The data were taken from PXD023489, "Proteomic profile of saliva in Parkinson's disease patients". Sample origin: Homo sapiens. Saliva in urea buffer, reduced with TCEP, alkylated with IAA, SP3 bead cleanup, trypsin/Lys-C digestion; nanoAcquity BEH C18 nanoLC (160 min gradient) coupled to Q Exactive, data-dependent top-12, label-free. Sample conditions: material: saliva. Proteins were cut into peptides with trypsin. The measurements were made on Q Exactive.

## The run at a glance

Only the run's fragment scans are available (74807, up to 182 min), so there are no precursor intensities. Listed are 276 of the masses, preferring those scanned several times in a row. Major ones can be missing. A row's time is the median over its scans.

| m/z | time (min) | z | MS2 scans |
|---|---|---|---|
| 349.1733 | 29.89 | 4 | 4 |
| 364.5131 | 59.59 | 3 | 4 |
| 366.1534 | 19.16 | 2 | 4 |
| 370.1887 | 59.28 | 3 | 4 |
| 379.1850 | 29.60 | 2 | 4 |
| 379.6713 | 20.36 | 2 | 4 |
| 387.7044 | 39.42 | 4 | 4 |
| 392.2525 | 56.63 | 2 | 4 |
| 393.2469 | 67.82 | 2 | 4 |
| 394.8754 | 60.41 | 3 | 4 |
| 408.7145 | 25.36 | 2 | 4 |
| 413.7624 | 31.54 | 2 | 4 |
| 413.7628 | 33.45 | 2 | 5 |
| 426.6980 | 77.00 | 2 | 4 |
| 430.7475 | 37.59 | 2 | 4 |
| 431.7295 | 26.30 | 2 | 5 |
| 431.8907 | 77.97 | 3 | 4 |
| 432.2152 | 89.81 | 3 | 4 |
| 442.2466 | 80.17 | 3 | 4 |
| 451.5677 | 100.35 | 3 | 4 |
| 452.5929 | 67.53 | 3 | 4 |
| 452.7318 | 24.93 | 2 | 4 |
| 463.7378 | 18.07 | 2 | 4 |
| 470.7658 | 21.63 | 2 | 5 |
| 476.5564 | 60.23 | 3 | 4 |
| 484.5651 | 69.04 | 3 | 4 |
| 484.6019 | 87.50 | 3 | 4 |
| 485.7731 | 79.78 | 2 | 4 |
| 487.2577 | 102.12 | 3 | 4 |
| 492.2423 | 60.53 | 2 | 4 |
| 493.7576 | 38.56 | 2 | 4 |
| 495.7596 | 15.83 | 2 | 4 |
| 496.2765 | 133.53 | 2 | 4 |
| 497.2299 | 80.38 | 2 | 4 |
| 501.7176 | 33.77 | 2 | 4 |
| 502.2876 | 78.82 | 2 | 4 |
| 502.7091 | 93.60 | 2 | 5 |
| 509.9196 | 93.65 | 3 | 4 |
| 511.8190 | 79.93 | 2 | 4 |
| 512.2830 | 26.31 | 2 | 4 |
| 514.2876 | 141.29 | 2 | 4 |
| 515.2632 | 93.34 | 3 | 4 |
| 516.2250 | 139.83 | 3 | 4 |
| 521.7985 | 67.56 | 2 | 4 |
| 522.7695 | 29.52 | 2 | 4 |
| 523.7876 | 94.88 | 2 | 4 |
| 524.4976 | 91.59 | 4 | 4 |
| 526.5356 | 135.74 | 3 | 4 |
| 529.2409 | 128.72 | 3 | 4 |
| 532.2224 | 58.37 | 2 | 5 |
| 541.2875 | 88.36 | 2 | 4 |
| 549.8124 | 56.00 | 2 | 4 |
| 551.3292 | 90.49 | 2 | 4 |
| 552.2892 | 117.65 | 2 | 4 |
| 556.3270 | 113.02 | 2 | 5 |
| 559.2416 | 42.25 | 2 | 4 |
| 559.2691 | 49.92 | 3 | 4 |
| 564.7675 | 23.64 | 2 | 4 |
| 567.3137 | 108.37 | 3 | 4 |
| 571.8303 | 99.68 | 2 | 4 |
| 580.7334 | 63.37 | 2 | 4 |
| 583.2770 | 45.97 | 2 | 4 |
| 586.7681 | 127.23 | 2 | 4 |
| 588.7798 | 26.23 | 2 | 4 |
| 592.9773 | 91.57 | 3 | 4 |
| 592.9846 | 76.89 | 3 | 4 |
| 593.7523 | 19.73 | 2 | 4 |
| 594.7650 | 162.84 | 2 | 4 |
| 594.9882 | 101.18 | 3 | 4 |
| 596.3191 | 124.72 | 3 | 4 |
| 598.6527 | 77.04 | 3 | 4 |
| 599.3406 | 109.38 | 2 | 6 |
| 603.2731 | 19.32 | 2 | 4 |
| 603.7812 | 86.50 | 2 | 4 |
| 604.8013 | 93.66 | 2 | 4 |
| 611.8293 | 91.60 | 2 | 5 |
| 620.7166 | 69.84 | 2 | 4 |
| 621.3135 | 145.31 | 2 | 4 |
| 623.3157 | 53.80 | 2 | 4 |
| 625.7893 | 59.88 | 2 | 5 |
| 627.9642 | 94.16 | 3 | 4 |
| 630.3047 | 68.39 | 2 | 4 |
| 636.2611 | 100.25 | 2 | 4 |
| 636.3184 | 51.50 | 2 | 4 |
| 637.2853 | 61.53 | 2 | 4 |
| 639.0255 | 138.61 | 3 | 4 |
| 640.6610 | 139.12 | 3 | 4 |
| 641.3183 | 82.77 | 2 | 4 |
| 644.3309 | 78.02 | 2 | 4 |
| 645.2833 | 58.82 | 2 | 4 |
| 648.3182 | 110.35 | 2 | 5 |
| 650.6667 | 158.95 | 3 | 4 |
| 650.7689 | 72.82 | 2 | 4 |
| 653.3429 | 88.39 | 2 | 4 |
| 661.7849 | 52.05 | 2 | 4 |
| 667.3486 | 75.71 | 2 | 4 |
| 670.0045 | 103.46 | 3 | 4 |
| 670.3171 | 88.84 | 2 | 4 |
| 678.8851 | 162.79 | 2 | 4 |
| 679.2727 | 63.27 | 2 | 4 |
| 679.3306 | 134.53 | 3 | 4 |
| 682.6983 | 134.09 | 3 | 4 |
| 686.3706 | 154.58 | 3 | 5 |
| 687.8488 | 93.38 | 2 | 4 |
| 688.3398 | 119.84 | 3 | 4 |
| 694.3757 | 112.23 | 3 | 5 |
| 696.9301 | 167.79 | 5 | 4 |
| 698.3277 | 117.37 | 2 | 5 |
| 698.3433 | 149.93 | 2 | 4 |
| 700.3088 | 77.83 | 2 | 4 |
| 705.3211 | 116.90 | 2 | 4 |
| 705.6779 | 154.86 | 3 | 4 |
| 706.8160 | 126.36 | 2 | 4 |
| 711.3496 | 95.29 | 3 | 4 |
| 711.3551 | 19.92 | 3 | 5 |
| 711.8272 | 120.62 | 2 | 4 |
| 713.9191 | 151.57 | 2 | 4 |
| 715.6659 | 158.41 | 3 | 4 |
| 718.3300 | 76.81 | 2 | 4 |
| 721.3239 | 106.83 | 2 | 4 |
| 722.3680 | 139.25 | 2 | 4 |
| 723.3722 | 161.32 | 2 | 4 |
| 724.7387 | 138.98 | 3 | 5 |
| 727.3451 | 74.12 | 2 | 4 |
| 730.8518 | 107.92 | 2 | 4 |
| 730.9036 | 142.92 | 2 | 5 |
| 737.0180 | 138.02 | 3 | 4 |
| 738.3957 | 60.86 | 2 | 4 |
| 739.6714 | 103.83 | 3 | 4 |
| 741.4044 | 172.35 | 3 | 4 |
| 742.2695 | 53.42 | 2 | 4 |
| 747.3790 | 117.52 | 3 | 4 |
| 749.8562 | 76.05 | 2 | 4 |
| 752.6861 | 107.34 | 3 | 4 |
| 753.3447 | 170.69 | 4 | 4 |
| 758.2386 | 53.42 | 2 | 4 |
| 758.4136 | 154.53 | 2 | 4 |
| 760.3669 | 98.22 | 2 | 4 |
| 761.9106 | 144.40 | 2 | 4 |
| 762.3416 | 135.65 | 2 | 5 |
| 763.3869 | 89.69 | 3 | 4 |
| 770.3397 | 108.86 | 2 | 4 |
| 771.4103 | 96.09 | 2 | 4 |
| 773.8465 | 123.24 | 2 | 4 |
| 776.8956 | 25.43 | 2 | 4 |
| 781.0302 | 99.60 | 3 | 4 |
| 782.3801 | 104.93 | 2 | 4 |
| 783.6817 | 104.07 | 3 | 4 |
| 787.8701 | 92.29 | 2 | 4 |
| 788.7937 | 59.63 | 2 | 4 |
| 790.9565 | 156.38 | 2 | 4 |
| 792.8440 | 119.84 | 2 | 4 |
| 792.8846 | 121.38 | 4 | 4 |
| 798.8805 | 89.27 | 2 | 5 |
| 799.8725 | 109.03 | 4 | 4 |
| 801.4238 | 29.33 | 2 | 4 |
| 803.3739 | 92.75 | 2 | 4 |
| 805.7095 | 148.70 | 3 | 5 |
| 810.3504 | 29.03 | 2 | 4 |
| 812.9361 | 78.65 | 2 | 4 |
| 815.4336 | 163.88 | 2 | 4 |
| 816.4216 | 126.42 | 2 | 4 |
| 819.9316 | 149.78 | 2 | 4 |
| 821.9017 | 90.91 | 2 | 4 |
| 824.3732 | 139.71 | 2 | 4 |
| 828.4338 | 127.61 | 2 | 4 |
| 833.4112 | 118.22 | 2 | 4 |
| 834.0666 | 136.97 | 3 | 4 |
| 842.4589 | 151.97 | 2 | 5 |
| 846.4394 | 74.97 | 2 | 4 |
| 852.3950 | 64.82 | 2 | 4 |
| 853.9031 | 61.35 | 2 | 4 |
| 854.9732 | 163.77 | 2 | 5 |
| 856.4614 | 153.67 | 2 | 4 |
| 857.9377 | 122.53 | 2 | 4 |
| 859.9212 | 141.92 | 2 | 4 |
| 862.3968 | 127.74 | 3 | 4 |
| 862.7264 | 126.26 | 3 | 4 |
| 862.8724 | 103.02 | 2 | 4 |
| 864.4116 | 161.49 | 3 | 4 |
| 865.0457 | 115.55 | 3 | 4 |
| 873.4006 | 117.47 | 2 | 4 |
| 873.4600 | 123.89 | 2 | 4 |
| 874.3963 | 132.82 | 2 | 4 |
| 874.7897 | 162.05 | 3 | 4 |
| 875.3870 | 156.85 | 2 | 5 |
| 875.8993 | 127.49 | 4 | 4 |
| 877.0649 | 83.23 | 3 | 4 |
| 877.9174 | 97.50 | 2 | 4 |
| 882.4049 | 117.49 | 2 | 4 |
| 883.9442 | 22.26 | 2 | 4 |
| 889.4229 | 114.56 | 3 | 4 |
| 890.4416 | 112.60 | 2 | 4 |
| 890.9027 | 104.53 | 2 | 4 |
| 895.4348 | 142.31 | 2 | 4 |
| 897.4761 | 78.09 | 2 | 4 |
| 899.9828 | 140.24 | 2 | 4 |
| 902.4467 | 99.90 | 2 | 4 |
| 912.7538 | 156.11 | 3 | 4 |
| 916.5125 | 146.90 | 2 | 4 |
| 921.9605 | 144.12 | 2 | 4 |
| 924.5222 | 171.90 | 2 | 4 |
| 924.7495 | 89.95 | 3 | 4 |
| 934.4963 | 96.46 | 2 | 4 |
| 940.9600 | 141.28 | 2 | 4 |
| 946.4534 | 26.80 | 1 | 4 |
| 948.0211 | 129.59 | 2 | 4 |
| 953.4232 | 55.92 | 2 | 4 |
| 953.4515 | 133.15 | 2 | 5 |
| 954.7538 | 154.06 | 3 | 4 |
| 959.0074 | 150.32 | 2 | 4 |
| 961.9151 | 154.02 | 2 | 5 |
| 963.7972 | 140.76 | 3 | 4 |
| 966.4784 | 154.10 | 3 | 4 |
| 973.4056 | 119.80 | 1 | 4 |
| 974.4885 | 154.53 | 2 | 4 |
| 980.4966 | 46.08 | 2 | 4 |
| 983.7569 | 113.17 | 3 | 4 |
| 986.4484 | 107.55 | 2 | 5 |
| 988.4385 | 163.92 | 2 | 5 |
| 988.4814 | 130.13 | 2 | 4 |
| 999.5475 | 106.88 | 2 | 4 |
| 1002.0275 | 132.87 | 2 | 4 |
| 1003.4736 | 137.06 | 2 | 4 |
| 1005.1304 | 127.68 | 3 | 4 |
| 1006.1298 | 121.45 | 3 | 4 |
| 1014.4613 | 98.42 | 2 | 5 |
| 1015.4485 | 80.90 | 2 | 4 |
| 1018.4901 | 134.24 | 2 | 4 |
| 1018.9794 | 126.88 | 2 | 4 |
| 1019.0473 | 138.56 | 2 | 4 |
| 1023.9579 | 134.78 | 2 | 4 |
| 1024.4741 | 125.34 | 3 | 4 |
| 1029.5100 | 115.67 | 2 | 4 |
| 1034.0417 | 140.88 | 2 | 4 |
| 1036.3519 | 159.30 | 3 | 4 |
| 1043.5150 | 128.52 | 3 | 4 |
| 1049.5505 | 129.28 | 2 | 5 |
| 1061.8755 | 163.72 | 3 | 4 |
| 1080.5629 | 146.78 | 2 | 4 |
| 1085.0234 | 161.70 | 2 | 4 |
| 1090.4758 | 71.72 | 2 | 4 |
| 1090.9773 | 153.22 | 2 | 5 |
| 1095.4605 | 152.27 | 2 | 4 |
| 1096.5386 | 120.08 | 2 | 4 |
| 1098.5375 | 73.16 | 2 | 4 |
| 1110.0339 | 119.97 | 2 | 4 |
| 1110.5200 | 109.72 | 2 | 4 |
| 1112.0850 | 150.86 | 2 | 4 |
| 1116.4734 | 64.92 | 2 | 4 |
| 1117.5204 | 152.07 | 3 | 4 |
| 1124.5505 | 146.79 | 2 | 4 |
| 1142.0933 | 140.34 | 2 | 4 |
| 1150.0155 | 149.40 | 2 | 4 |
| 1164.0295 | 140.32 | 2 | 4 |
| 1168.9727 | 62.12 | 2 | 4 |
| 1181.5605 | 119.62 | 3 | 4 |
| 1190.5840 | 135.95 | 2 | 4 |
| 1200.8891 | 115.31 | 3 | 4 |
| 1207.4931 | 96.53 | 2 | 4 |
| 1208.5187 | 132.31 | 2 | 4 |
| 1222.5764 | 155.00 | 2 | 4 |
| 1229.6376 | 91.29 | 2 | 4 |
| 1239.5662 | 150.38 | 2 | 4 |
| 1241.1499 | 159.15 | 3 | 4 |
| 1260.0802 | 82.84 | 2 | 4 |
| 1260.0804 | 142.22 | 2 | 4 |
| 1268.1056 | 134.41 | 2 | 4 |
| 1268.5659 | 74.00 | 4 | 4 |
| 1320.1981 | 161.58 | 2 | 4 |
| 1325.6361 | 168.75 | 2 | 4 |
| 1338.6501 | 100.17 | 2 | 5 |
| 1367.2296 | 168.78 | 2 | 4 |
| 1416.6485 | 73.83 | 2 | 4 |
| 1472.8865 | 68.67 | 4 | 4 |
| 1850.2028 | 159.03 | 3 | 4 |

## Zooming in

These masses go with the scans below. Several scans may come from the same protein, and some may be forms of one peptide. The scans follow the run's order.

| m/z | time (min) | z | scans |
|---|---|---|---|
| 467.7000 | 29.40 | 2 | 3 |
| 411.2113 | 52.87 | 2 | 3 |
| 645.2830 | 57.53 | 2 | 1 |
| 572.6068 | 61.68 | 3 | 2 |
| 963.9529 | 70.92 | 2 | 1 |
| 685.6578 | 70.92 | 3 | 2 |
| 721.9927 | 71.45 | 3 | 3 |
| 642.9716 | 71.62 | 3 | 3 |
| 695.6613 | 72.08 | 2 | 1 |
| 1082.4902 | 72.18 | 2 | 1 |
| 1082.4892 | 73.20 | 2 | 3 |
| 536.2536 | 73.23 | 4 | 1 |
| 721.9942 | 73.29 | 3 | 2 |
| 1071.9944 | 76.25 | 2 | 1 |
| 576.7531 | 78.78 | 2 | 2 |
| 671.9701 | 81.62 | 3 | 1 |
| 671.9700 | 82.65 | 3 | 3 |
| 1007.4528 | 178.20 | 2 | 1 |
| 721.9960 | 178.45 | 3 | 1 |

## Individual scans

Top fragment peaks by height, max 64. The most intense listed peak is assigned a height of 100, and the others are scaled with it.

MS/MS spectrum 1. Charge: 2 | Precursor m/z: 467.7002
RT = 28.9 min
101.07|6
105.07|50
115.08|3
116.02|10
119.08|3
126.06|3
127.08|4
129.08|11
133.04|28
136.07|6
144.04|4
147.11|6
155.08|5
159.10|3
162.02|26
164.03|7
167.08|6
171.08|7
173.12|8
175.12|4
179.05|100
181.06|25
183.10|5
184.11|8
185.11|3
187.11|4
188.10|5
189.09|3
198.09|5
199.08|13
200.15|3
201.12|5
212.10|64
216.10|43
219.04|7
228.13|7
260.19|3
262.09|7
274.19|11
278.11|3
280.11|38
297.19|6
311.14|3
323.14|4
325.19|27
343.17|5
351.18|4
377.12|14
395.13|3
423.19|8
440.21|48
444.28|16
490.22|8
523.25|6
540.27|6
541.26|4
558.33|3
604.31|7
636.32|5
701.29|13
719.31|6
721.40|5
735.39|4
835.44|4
Assignment: none found

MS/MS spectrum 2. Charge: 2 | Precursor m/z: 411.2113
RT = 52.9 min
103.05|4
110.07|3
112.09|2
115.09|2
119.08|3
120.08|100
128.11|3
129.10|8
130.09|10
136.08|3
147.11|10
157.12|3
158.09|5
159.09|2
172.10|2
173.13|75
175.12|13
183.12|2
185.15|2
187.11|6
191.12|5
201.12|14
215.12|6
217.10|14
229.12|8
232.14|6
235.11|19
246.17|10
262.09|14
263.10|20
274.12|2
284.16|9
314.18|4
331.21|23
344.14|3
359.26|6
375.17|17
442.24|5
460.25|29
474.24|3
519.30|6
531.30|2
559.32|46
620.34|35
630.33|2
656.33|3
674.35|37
Assignment: FDVEVGR
Confidence: 0.99
Protein: Cystatin-SN (CST1, P01037) (or a close relative)
Annotated peaks:
* 232.14 = y2+
* 331.21 = y3+
* 460.25 = y4+
* 559.32 = y5+
* 674.35 = y6+
* 263.10 = b2+
* 314.18 = y3-NH3+
* 442.24 = y4-H2O+
* 656.33 = y6-H2O+
* 235.11 = a2+
* 201.12 = VE-CO internal
* 229.12 = VE internal
* 344.14 = DVE internal
* 112.09 = Imm-R-NH3
* 120.08 = Imm-F

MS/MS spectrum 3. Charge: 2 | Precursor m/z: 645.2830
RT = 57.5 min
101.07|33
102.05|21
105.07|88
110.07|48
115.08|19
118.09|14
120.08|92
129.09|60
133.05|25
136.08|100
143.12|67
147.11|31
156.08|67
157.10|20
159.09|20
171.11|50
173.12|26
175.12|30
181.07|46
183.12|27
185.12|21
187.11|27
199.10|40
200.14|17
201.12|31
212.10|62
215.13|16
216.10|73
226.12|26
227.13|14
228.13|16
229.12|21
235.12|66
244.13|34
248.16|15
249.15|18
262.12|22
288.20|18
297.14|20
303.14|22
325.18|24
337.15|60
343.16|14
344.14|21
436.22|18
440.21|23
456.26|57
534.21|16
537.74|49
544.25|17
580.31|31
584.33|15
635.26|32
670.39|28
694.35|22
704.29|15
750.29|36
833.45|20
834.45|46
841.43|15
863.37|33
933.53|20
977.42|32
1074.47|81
Assignment: SQPNLDTC(cam)AFH
Confidence: 0.99
Protein: Cystatin-SN (CST1, P01037) (or a close relative)
Annotated peaks:
* 156.08 = y1+
* 303.14 = y2+
* 534.21 = y4+
* 635.26 = y5+
* 750.29 = y6+
* 863.37 = y7+
* 977.42 = y8+
* 1074.47 = y9+
* 537.74 = y9++
* 216.10 = b2+
* 343.16 = NLD internal
* 440.21 = PNLD internal
* 101.07 = Imm-Q
* 110.07 = Imm-H
* 120.08 = Imm-F

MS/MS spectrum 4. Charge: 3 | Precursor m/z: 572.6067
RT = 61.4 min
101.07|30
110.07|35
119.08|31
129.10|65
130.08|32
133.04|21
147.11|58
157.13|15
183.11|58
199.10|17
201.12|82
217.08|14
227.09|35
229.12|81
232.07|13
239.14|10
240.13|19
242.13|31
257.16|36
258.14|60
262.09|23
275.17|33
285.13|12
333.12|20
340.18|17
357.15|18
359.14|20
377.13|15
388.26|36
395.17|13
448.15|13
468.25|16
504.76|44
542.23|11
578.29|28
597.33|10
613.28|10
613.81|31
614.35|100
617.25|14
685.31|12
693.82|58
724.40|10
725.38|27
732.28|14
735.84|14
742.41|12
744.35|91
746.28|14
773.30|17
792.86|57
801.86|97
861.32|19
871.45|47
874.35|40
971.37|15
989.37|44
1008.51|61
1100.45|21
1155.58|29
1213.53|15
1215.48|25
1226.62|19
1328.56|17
Assignment: LDTC(cam)AFHEQPELQK
Confidence: 0.99
Protein: Cystatin-SN (CST1, P01037) (or a close relative)
Annotated peaks:
* 147.11 = y1+
* 275.17 = y2+
* 388.26 = y3+
* 614.35 = y5+
* 742.41 = y6+
* 871.45 = y7+
* 1008.51 = y8+
* 504.76 = y8++
* 1155.58 = y9+
* 578.29 = y9++
* 1226.62 = y10+
* 613.81 = y10++
* 693.82 = y11++
* 744.35 = y12++
* 801.86 = y13++
* 229.12 = b2+
* 1328.56 = b11+
* 130.08 = y1-NH3+
* 257.16 = y2-H2O+
* 258.14 = y2-NH3+
* 597.33 = y5-NH3+
* 724.40 = y6-H2O+
* 725.38 = y6-NH3+
* 685.31 = y11-NH3++
* 735.84 = y12-NH3++
* 792.86 = y13-H2O++
* 201.12 = a2+
* 333.12 = TC(cam)A internal
* 395.17 = HEQ internal
* 448.15 = DTC(cam)A internal
* 468.25 = QPEL internal
* 542.23 = FHEQ internal
* 110.07 = Imm-H
* 133.04 = Imm-C(cam)

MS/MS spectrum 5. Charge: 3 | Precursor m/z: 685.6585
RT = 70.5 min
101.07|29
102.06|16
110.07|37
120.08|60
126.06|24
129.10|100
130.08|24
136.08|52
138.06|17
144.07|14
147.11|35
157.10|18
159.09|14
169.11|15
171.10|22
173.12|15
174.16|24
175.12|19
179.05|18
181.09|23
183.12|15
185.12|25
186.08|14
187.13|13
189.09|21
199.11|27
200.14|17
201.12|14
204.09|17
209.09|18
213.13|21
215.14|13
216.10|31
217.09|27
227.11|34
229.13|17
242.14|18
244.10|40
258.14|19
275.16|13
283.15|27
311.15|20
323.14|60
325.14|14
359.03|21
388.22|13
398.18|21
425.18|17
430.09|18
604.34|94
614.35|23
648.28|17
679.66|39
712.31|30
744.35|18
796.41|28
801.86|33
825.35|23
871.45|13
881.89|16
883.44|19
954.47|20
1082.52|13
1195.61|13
Relative to scan 4, this peptide measures about 339.16 Da heavier. Recurring here: scan 4's y1+, y5+, y7+, y12++ and y13++.
Assignment: QPNLDTC(cam)AFHEQPELQK
Confidence: 0.80
Alternative assignments: other [0.20]
Protein: Cystatin-SN (CST1, P01037) (or a close relative), if the peptide is right
Annotated peaks:
* 147.11 = y1+
* 614.35 = y5+
* 871.45 = y7+
* 744.35 = y12++
* 801.86 = y13++
* 129.10 = y1-H2O+
* 258.14 = y2-NH3+
* 209.09 = b2-NH3+
* 323.14 = b3-NH3+
* 648.28 = b11-H2O++
* 712.31 = b12-H2O++
* 825.35 = b14-H2O++
* 881.89 = b15-H2O++
* 101.07 = a1+
* 679.66 = precursor-H2O+++
* 102.06 = Imm-E
* 110.07 = Imm-H
* 120.08 = Imm-F

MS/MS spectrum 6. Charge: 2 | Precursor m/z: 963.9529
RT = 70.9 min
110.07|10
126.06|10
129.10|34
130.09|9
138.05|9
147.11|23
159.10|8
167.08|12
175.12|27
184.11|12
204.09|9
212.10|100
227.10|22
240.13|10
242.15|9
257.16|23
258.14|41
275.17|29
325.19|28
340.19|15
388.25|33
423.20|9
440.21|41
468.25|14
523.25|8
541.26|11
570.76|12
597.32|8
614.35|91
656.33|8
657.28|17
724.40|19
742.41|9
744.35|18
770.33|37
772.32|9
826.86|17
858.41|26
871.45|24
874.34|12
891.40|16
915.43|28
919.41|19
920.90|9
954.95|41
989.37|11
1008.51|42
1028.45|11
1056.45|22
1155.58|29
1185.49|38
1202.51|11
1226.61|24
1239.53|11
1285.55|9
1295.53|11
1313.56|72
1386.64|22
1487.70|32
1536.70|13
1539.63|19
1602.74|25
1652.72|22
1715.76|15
Relative to scan 4, this peptide measures about 211.09 Da heavier. Shared peaks include scan 4's y3+, y5+, y6+, y7+, y8+, y9+, y10+ and y12++. Moved by the same mass: scan 4's b2+ to 440.21 (b4+ here), b11+ to 1539.63 (b13+ here).
Assignment: PNLDTC(cam)AFHEQPELQK
Confidence: 0.99
Protein: Cystatin-SN (CST1, P01037) (or a close relative)
Annotated peaks:
* 147.11 = y1+
* 275.17 = y2+
* 388.25 = y3+
* 614.35 = y5+
* 742.41 = y6+
* 871.45 = y7+
* 1008.51 = y8+
* 1155.58 = y9+
* 1226.61 = y10+
* 1386.64 = y11+
* 1487.70 = y12+
* 744.35 = y12++
* 1602.74 = y13+
* 858.41 = y14++
* 915.43 = y15++
* 212.10 = b2+
* 325.19 = b3+
* 440.21 = b4+
* 541.26 = b5+
* 772.32 = b7+
* 919.41 = b8+
* 1056.45 = b9+
* 1185.49 = b10+
* 1313.56 = b11+
* 657.28 = b11++
* 1539.63 = b13+
* 770.33 = b13++
* 1652.72 = b14+
* 826.86 = b14++
* 130.09 = y1-NH3+
* 257.16 = y2-H2O+
* 258.14 = y2-NH3+
* 597.32 = y5-NH3+
* 724.40 = y6-H2O+
* 523.25 = b5-H2O+
* 1295.53 = b11-H2O+
* 184.11 = a2+
* 891.40 = a8+
* 954.95 = precursor-H2O++
* 242.15 = LQ internal
* 110.07 = Imm-H

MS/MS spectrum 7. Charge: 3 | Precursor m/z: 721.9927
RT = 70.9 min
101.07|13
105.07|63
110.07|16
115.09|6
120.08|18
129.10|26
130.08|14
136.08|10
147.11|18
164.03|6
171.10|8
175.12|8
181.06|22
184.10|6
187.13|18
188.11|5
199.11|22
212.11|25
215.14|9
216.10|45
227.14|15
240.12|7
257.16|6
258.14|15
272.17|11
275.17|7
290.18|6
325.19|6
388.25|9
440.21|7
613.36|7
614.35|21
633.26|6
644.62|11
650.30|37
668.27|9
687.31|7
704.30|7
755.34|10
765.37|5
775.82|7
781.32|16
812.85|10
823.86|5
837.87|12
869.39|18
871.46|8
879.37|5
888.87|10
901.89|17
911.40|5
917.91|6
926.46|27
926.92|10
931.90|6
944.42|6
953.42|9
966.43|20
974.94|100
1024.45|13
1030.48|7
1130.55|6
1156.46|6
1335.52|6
Compared with scan 6, the neutral mass is about 237.07 Da heavier. The peaks in common include scan 6's y1+, y2+, y3+, y5+ and y7+. Shifted by that mass, divided by the ion's charge: scan 6's b8+ to 1156.46 (b10+ here), b11++ to 775.82 (b13++ here), b13++ to 888.87 (b15++ here).
Assignment: SQPNLDTC(cam)AFHEQPELQK with a sodium ion in place of a proton (+21.982 Da); the site is not settled
Confidence: 0.90
Protein: Cystatin-SN (CST1, P01037) (or a close relative)
Annotated peaks:
* 147.11 = y1+
* 275.17 = y2+
* 388.25 = y3+
* 614.35 = y5+
* 871.46 = y7+
* 812.85 = y13++
* 869.39 = y14++
* 974.94 = y16++
* 650.30 = y16+++
* 216.10 = b2+
* 1156.46 = b10+
* 775.82 = b13++
* 888.87 = b15++
* 257.16 = y2-H2O+
* 258.14 = y2-NH3+
* 917.91 = y15-NH3++
* 966.43 = y16-NH3++
* 1030.48 = y17-NH3++
* 188.11 = a2+
* 325.19 = PNL internal
* 101.07 = Imm-Q
* 110.07 = Imm-H
* 120.08 = Imm-F

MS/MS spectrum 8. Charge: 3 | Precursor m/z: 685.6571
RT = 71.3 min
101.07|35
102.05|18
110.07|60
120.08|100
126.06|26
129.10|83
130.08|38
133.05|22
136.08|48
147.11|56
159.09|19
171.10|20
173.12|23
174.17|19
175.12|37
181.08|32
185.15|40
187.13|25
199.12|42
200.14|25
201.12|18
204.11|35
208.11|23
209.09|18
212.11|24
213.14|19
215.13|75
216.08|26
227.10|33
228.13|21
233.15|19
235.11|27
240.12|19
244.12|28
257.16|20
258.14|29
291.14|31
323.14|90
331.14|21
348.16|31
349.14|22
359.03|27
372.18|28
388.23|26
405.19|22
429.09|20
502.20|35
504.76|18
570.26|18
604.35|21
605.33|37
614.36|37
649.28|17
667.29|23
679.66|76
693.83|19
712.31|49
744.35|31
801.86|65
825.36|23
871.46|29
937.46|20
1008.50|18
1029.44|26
Against scan 6, this peptide measures about 128.06 Da heavier. The peaks in common include scan 6's y5+, y7+, y8+ and y12++.
Assignment: QPNLDTC(cam)AFHEQPELQK
Confidence: 0.90
Protein: Cystatin-SN (CST1, P01037) (or a close relative)
Annotated peaks:
* 614.36 = y5+
* 871.46 = y7+
* 1008.50 = y8+
* 504.76 = y8++
* 693.83 = y11++
* 744.35 = y12++
* 801.86 = y13++
* 257.16 = y2-H2O+
* 258.14 = y2-NH3+
* 208.11 = b2-H2O+
* 209.09 = b2-NH3+
* 323.14 = b3-NH3+
* 1029.44 = b9-H2O+
* 712.31 = b12-H2O++
* 825.36 = b14-H2O++
* 101.07 = a1+
* 679.66 = precursor-H2O+++
* 110.07 = Imm-H
* 120.08 = Imm-F

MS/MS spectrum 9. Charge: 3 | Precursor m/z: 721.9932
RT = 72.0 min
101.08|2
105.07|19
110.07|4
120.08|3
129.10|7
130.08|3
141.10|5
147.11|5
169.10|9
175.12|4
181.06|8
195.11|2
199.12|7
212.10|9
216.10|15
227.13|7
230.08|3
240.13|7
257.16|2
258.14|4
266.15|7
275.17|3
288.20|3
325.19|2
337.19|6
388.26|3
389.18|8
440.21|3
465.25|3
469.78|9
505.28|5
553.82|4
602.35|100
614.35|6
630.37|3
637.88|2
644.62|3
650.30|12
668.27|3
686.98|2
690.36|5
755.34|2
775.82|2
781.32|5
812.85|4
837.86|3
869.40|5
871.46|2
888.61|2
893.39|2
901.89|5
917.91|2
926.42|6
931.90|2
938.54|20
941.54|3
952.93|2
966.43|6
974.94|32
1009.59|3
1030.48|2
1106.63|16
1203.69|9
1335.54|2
The same precursor as scan 7. A modification may sit on another residue here, which would move the fragments between the two sites. The peaks in common include scan 7's y1+, y2+, y3+, y5+, y13++, y14++, y16++ and y16+++.
Assignment: SQPNLDTC(cam)AFHEQPELQK + a sodium ion in place of a proton (+21.982 Da) (site open)
Confidence: 0.90
Protein: Cystatin-SN (CST1, P01037) (or a close relative)
Annotated peaks:
* 147.11 = y1+
* 275.17 = y2+
* 388.26 = y3+
* 614.35 = y5+
* 755.34 = y12++
* 812.85 = y13++
* 869.40 = y14++
* 926.42 = y15++
* 974.94 = y16++
* 650.30 = y16+++
* 216.10 = b2+
* 775.82 = b13++
* 257.16 = y2-H2O+
* 258.14 = y2-NH3+
* 917.91 = y15-NH3++
* 966.43 = y16-NH3++
* 325.19 = PNL internal
* 440.21 = PNLD internal
* 110.07 = Imm-H
* 120.08 = Imm-F

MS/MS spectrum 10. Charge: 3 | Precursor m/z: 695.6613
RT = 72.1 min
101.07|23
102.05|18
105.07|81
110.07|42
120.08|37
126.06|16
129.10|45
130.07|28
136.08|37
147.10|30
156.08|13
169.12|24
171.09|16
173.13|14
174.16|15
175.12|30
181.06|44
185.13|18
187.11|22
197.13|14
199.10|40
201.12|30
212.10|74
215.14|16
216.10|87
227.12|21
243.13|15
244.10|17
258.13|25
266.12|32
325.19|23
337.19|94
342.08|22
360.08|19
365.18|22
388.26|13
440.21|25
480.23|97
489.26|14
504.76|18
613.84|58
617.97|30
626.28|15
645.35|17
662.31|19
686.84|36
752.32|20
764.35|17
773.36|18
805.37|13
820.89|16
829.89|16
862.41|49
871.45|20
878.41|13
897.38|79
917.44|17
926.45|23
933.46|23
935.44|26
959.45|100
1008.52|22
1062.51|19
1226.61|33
Compared with scan 8, this peptide measures about 30.01 Da heavier. Recurring here: that scan's y7+, y8+ and y8++.
Assignment: SQPNLDTCAFHEQPELQK
Confidence: 0.80
Alternative assignments: other [0.20]
Protein: Cystatin-SN (CST1, P01037) (or a close relative), if the peptide is right
Annotated peaks:
* 388.26 = y3+
* 871.45 = y7+
* 1008.52 = y8+
* 504.76 = y8++
* 1226.61 = y10+
* 773.36 = y13++
* 829.89 = y14++
* 935.44 = y16++
* 216.10 = b2+
* 764.35 = y13-H2O++
* 820.89 = y14-H2O++
* 878.41 = y15-NH3++
* 926.45 = y16-H2O++
* 897.38 = b16-NH3++
* 325.19 = PNL internal
* 440.21 = PNLD internal
* 101.07 = Imm-Q
* 102.05 = Imm-E
* 110.07 = Imm-H
* 120.08 = Imm-F

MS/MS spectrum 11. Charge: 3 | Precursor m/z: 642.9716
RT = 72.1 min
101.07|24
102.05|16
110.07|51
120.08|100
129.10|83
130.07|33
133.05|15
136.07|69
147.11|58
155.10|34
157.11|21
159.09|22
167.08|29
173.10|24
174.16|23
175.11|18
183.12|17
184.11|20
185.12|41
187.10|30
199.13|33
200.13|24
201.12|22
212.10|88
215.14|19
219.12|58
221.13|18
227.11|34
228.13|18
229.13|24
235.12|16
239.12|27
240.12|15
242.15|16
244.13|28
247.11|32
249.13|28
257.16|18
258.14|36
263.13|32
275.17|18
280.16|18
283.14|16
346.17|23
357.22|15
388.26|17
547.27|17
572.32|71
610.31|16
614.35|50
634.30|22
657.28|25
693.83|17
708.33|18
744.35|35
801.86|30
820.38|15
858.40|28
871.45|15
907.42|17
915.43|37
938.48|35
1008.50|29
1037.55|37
The same neutral mass as scan 6, at another charge. The peaks in common include scan 6's y2+, y3+, y5+, y7+, y8+, y12++, y14++ and y15++.
Assignment: PNLDTC(cam)AFHEQPELQK
Confidence: 0.99
Protein: Cystatin-SN (CST1, P01037) (or a close relative)
Annotated peaks:
* 275.17 = y2+
* 388.26 = y3+
* 614.35 = y5+
* 871.45 = y7+
* 1008.50 = y8+
* 693.83 = y11++
* 744.35 = y12++
* 801.86 = y13++
* 858.40 = y14++
* 915.43 = y15++
* 212.10 = b2+
* 657.28 = b11++
* 257.16 = y2-H2O+
* 184.11 = a2+
* 101.07 = Imm-Q
* 102.05 = Imm-E
* 110.07 = Imm-H
* 120.08 = Imm-F

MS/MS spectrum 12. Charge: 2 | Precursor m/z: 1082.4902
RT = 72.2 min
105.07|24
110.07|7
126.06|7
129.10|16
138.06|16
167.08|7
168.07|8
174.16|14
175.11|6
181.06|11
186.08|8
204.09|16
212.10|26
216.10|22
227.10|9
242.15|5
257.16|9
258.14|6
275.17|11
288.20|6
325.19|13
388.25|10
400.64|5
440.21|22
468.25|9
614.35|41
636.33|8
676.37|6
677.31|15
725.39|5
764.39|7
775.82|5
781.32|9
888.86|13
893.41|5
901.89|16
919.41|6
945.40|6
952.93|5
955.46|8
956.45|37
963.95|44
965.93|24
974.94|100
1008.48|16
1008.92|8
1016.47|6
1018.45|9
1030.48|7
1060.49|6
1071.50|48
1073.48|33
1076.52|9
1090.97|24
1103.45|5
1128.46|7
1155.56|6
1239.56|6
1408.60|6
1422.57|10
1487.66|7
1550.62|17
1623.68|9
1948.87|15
Assignment: SQPNLDTC(cam)AFHEQPELQK + a sodium ion in place of a proton (+21.982 Da) (site open)
Confidence: 0.40
Alternative assignments: other [0.60]
Protein: Cystatin-SN (CST1, P01037) (or a close relative), if the peptide is right
Annotated peaks:
* 275.17 = y2+
* 388.25 = y3+
* 614.35 = y5+
* 1030.48 = y8+
* 1948.87 = y16+
* 974.94 = y16++
* 216.10 = b2+
* 1422.57 = b12+
* 1550.62 = b13+
* 775.82 = b13++
* 888.86 = b15++
* 945.40 = b16++
* 257.16 = y2-H2O+
* 258.14 = y2-NH3+
* 725.39 = y6-NH3+
* 965.93 = y16-H2O++
* 1073.48 = precursor-H2O++
* 325.19 = PNL internal
* 440.21 = PNLD internal
* 468.25 = QPEL internal
* 110.07 = Imm-H

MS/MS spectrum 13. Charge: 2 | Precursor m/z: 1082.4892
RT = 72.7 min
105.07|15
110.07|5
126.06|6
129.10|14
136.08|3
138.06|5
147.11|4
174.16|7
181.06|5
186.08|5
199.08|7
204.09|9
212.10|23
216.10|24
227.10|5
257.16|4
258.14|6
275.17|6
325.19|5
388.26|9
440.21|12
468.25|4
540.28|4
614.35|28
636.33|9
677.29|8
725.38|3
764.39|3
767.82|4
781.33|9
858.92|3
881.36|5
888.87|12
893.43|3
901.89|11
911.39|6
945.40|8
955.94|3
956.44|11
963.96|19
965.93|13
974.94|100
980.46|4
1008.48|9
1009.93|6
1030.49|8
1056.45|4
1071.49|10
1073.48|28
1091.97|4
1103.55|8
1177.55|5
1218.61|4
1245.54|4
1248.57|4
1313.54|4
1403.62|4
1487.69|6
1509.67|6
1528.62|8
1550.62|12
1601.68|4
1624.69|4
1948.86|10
The same neutral mass as scan 9, in a different charge state. A modification may sit on another residue here, which would move the fragments between the two sites. Recurring here: that scan's b2+, y1+, y2+, y3+ and y16++.
Assignment: SQPNLDTC(cam)AFHEQPELQK + a sodium ion in place of a proton (+21.982 Da) (site open)
Confidence: 0.90
Protein: Cystatin-SN (CST1, P01037) (or a close relative)
Annotated peaks:
* 147.11 = y1+
* 275.17 = y2+
* 388.26 = y3+
* 636.33 = y5+
* 764.39 = y6+
* 893.43 = y7+
* 1030.49 = y8+
* 1177.55 = y9+
* 1509.67 = y12+
* 1624.69 = y13+
* 1948.86 = y16+
* 974.94 = y16++
* 216.10 = b2+
* 540.28 = b5+
* 1528.62 = b13+
* 888.87 = b15++
* 945.40 = b16++
* 129.10 = y1-H2O+
* 257.16 = y2-H2O+
* 258.14 = y2-NH3+
* 965.93 = y16-H2O++
* 1073.48 = precursor-H2O++
* 212.10 = PN internal
* 325.19 = PNL internal
* 440.21 = PNLD internal
* 110.07 = Imm-H

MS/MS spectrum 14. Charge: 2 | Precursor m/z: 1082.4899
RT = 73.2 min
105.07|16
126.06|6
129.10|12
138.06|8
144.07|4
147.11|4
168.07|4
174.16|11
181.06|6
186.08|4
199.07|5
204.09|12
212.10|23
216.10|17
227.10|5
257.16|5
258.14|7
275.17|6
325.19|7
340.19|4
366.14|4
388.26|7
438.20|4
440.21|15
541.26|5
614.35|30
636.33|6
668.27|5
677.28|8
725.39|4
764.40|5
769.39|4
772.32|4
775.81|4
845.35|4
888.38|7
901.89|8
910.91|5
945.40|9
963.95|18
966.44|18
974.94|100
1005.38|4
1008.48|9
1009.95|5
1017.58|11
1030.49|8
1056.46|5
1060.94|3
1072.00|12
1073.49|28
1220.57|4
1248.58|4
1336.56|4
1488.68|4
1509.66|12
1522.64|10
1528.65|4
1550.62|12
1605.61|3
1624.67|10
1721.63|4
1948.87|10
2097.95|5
The same precursor as scan 13. A modification may sit on another residue here, which would move the fragments between the two sites. Shared peaks include scan 13's y1+, y2+, y3+, y8+, y12+, y13+, y16+ and y16++.
Assignment: SQPNLDTC(cam)AFHEQPELQK + a sodium ion in place of a proton (+21.982 Da) (site open)
Confidence: 0.90
Protein: Cystatin-SN (CST1, P01037) (or a close relative)
Annotated peaks:
* 147.11 = y1+
* 275.17 = y2+
* 388.26 = y3+
* 614.35 = y5+
* 1030.49 = y8+
* 1248.58 = y10+
* 1509.66 = y12+
* 1624.67 = y13+
* 1948.87 = y16+
* 974.94 = y16++
* 216.10 = b2+
* 1550.62 = b13+
* 775.81 = b13++
* 945.40 = b16++
* 129.10 = y1-H2O+
* 258.14 = y2-NH3+
* 725.39 = y6-NH3+
* 966.44 = y16-NH3++
* 199.07 = b2-NH3+
* 1073.49 = precursor-H2O++
* 212.10 = PN internal
* 227.10 = PE internal
* 325.19 = PNL internal
* 340.19 = PEL internal
* 440.21 = PNLD internal

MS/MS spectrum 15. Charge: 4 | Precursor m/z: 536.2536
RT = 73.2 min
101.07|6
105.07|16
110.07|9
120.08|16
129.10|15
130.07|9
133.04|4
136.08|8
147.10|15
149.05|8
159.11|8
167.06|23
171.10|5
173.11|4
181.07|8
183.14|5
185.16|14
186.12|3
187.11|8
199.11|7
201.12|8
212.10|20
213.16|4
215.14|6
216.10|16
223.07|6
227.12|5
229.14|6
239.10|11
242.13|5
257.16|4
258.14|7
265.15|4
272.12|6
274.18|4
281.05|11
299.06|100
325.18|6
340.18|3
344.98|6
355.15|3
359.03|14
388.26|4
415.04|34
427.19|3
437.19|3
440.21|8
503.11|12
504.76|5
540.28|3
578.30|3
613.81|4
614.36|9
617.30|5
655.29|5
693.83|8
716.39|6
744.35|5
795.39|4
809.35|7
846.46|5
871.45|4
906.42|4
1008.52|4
Against scan 7, this peptide measures about 21.97 Da lighter. The peaks in common include that scan's y3+, y5+ and y7+.
Assignment: SQPNLDTC(cam)AFHEQPELQK
Confidence: 0.99
Protein: Cystatin-SN (CST1, P01037) (or a close relative)
Annotated peaks:
* 388.26 = y3+
* 614.36 = y5+
* 871.45 = y7+
* 1008.52 = y8+
* 504.76 = y8++
* 578.30 = y9++
* 613.81 = y10++
* 693.83 = y11++
* 744.35 = y12++
* 427.19 = b4+
* 540.28 = b5+
* 186.12 = y3-NH3++
* 906.42 = y15-H2O++
* 101.07 = Imm-Q
* 110.07 = Imm-H
* 120.08 = Imm-F
* 133.04 = Imm-C(cam)

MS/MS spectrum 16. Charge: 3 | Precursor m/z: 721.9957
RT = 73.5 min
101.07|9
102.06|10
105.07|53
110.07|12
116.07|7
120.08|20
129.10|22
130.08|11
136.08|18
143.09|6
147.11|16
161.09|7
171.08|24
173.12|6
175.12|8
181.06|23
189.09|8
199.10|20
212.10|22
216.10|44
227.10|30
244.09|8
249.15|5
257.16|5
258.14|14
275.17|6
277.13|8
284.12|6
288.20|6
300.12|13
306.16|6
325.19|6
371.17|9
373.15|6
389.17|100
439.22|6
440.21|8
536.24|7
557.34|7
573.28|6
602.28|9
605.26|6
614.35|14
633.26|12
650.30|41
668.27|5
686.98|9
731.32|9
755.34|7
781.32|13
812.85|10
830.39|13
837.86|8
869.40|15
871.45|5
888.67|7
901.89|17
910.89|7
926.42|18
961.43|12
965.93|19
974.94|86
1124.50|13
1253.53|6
Assignment: unassigned

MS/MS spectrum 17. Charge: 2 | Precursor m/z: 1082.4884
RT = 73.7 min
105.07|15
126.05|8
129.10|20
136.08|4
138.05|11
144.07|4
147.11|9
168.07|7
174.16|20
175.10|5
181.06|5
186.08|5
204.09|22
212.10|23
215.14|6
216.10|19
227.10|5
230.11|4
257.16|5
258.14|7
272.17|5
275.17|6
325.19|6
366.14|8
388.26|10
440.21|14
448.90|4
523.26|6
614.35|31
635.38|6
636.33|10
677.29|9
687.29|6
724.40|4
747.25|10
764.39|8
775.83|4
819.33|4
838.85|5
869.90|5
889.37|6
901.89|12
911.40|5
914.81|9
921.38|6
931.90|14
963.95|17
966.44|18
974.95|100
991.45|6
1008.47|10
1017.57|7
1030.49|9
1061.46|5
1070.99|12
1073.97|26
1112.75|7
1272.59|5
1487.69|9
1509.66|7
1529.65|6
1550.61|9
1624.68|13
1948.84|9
Assignment: no peptide assigned

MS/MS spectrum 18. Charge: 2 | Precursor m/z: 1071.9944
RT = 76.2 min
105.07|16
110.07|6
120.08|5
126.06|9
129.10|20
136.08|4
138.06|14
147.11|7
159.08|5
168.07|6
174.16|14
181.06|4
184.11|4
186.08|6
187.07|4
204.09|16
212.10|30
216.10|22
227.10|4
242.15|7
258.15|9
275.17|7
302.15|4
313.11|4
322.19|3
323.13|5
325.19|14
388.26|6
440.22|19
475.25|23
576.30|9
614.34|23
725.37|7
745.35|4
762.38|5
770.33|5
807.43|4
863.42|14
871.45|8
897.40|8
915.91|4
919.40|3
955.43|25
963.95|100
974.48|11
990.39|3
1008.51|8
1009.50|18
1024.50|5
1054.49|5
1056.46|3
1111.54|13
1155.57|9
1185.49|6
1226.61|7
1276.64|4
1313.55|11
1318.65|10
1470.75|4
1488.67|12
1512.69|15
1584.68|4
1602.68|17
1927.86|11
Assignment: SQPNLDTC(cam)AFHEQPELQK as its M+1 isotope
Confidence: 0.50
Alternative assignments: SQPN(deam)LDTC(cam)AFHEQPELQK [0.20]; other [0.30]
The extra dalton could be deamidation or an isotope peak.
Protein: Cystatin-SN (CST1, P01037) (or a close relative), if the peptide is right
Annotated peaks for the first candidate:
* 147.11 = y1+
* 275.17 = y2+
* 388.26 = y3+
* 614.34 = y5+
* 871.45 = y7+
* 1008.51 = y8+
* 1155.57 = y9+
* 1226.61 = y10+
* 963.95 = y16++
* 216.10 = b2+
* 129.10 = y1-H2O+
* 258.15 = y2-NH3+
* 725.37 = y6-NH3+
* 1584.68 = y13-H2O+
* 955.43 = y16-NH3++
* 325.19 = PNL internal
* 110.07 = Imm-H
* 120.08 = Imm-F

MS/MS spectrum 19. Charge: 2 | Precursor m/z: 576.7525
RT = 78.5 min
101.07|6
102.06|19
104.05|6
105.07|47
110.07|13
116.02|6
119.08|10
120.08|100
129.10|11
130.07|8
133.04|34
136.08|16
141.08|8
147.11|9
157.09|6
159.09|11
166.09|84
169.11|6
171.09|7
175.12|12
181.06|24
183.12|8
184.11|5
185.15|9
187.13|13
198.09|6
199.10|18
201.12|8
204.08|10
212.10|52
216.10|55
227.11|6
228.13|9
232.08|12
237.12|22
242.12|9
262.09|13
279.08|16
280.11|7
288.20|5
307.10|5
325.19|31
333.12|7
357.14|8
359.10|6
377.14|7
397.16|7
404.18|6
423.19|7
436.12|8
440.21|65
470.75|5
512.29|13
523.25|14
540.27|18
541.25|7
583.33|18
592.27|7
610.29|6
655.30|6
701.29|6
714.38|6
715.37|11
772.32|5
Relative to scan 3, this peptide measures about 137.06 Da lighter. The peaks in common include that scan's b2+. Shifted by that mass: scan 3's y2+ to 166.09 (y1+ here), y4+ to 397.16 (y3+ here).
Assignment: SQPNLDTC(cam)AF
Confidence: 0.99
Protein: Cystatin-SN (CST1, P01037) (or a close relative)
Annotated peaks:
* 166.09 = y1+
* 237.12 = y2+
* 397.16 = y3+
* 216.10 = b2+
* 540.27 = b5+
* 655.30 = b6+
* 523.25 = b5-NH3+
* 325.19 = PNL internal
* 333.12 = TC(cam)A internal
* 440.21 = PNLD internal
* 701.29 = PNLDTC(cam) internal
* 101.07 = Imm-Q
* 120.08 = Imm-F
* 133.04 = Imm-C(cam)

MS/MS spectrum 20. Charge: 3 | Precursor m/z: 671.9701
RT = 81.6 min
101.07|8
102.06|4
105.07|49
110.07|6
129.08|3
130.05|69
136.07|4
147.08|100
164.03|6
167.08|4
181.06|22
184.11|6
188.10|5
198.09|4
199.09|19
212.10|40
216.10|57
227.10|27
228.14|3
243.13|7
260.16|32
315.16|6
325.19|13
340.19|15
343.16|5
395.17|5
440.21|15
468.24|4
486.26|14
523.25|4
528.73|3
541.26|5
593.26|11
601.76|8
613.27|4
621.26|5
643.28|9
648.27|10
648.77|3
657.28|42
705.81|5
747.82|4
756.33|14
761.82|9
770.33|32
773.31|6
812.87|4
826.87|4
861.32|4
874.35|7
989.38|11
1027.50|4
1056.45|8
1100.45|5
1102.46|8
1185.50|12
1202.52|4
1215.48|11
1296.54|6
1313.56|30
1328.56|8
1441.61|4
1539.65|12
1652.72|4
Assignment: SQPNLDTC(cam)AFHEQPELQ
Confidence: 0.90
Protein: Cystatin-SN (CST1, P01037) (or a close relative)
Annotated peaks:
* 147.08 = y1+
* 260.16 = y2+
* 486.26 = y4+
* 216.10 = b2+
* 130.05 = y1-NH3+
* 243.13 = y2-NH3+
* 468.24 = y4-H2O+
* 541.26 = y9-NH3++
* 198.09 = b2-H2O+
* 523.25 = b5-NH3+
* 188.10 = a2+
* 325.19 = PNL internal
* 340.19 = PEL internal
* 343.16 = NLD internal
* 395.17 = HEQ internal
* 440.21 = PNLD internal
* 101.07 = Imm-Q
* 102.06 = Imm-E
* 110.07 = Imm-H

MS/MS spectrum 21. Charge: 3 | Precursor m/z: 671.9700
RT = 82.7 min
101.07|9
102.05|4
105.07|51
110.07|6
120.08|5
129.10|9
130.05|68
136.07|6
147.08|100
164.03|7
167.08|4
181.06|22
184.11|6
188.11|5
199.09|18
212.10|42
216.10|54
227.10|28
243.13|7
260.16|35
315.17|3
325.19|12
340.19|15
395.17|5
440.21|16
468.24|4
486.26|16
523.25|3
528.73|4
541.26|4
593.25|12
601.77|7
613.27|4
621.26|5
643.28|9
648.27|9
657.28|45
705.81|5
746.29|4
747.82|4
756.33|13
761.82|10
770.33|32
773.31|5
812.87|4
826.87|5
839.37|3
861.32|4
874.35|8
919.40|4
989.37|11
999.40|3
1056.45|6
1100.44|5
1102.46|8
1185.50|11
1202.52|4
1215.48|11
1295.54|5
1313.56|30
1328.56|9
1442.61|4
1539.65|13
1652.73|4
The same precursor as scan 20. The peaks in common include scan 20's b2+, y1+, y2+ and y4+.
Assignment: SQPNLDTC(cam)AFHEQPELQ
Confidence: 0.85
Alternative assignments: other [0.15]
Protein: Cystatin-SN (CST1, P01037) (or a close relative)
Annotated peaks:
* 147.08 = y1+
* 260.16 = y2+
* 486.26 = y4+
* 216.10 = b2+
* 130.05 = y1-NH3+
* 243.13 = y2-NH3+
* 468.24 = y4-H2O+
* 541.26 = y9-NH3++
* 621.26 = y10-NH3++
* 523.25 = b5-NH3+
* 756.33 = b13-NH3++
* 188.11 = a2+
* 325.19 = PNL internal
* 340.19 = PEL internal
* 395.17 = HEQ internal
* 440.21 = PNLD internal
* 101.07 = Imm-Q
* 102.05 = Imm-E
* 110.07 = Imm-H
* 120.08 = Imm-F

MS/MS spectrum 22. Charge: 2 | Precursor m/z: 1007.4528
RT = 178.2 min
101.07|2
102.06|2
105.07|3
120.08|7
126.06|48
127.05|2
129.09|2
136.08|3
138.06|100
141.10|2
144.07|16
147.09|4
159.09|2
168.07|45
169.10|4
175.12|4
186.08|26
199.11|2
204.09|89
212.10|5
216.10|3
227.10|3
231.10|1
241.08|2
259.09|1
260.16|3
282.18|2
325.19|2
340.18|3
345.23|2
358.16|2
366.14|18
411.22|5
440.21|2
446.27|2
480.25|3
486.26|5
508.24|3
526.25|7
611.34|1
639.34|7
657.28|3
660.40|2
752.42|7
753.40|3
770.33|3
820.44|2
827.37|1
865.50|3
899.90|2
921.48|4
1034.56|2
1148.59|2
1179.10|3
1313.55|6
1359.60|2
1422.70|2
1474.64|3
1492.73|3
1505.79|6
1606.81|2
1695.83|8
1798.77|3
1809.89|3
Assignment: SQPNLDTC(cam)AFHEQPELQ
Confidence: 0.40
Alternative assignments: other [0.60]
Protein: Cystatin-SN (CST1, P01037) (or a close relative), if the peptide is right
Annotated peaks:
* 260.16 = y2+
* 486.26 = y4+
* 1359.60 = y11+
* 1474.64 = y12+
* 899.90 = y15++
* 216.10 = b2+
* 101.07 = Imm-Q
* 102.06 = Imm-E

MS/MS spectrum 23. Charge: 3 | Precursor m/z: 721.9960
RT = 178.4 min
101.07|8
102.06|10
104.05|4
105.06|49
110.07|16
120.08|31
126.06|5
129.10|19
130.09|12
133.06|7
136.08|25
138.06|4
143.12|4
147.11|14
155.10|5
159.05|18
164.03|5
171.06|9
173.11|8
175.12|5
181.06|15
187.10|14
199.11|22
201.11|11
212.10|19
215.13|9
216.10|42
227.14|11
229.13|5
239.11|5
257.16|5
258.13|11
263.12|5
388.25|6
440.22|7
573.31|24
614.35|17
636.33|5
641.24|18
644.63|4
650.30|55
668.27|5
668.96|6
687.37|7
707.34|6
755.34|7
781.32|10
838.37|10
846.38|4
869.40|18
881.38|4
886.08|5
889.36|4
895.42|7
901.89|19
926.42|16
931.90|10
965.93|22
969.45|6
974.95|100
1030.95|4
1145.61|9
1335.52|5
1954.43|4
Assignment: SQPNLDTC(cam)AFHEQPELQK, carrying a sodium ion in place of a proton (+21.982 Da) at an undetermined site
Confidence: 0.40
Alternative assignments: other [0.60]
Protein: Cystatin-SN (CST1, P01037) (or a close relative), if the peptide is right
Annotated peaks:
* 147.11 = y1+
* 388.25 = y3+
* 614.35 = y5+
* 755.34 = y12++
* 869.40 = y14++
* 926.42 = y15++
* 974.95 = y16++
* 650.30 = y16+++
* 216.10 = b2+
* 130.09 = y1-NH3+
* 257.16 = y2-H2O+
* 965.93 = y16-H2O++
* 440.22 = PNLD internal
* 101.07 = Imm-Q
* 102.06 = Imm-E
* 110.07 = Imm-H

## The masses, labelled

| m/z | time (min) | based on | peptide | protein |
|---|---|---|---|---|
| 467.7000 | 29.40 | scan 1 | unassigned | - |
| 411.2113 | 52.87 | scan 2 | FDVEVGR | CST1 (or a close relative) |
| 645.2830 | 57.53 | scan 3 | SQPNLDTC(cam)AFH | CST1 (or a close relative) |
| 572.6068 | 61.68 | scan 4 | LDTC(cam)AFHEQPELQK | CST1 (or a close relative) |
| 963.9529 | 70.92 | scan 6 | PNLDTC(cam)AFHEQPELQK | CST1 (or a close relative) |
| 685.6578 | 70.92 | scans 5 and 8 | QPNLDTC(cam)AFHEQPELQK | CST1 (or a close relative) |
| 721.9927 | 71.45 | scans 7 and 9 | SQPNLDTC(cam)AFHEQPELQK, carrying a sodium ion in place of a proton (+21.982 Da) at an undetermined site | CST1 (or a close relative) |
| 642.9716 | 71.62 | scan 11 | PNLDTC(cam)AFHEQPELQK | CST1 (or a close relative) |
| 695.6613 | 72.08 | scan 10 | SQPNLDTCAFHEQPELQK (uncertain) | CST1 (or a close relative), if the peptide is right |
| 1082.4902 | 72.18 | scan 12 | SQPNLDTC(cam)AFHEQPELQK plus a sodium ion in place of a proton (+21.982 Da), site not determined (only a guess) | CST1 (or a close relative), if the peptide is right |
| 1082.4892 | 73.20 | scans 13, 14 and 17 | SQPNLDTC(cam)AFHEQPELQK with a sodium ion in place of a proton (+21.982 Da) (unlocalised) | CST1 (or a close relative) |
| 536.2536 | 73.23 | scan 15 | SQPNLDTC(cam)AFHEQPELQK | CST1 (or a close relative) |
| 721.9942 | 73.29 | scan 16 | unassigned | - |
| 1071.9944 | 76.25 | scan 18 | SQPNLDTC(cam)AFHEQPELQK as its M+1 isotope (only a guess) | CST1 (or a close relative), if the peptide is right |
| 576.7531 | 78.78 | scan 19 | SQPNLDTC(cam)AF | CST1 (or a close relative) |
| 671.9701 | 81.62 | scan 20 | SQPNLDTC(cam)AFHEQPELQ | CST1 (or a close relative) |
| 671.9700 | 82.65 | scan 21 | SQPNLDTC(cam)AFHEQPELQ | CST1 (or a close relative) |
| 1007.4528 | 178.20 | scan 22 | SQPNLDTC(cam)AFHEQPELQ (only a guess) | CST1 (or a close relative), if the peptide is right |
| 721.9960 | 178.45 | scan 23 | SQPNLDTC(cam)AFHEQPELQK + a sodium ion in place of a proton (+21.982 Da) (site open) (only a guess) | CST1 (or a close relative), if the peptide is right |

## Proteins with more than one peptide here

- Scans 2, 3, 4, 6, 7, 8, 9, 11, 13, 14, 15, 19, 20 and 21: 8 peptides of Cystatin-SN (CST1, P01037). These scans cover residues 85-91 and 97-114 of its 141 residues. Each could also come from a close relative. Scans 5, 10, 12, 18, 22 and 23 may belong here too.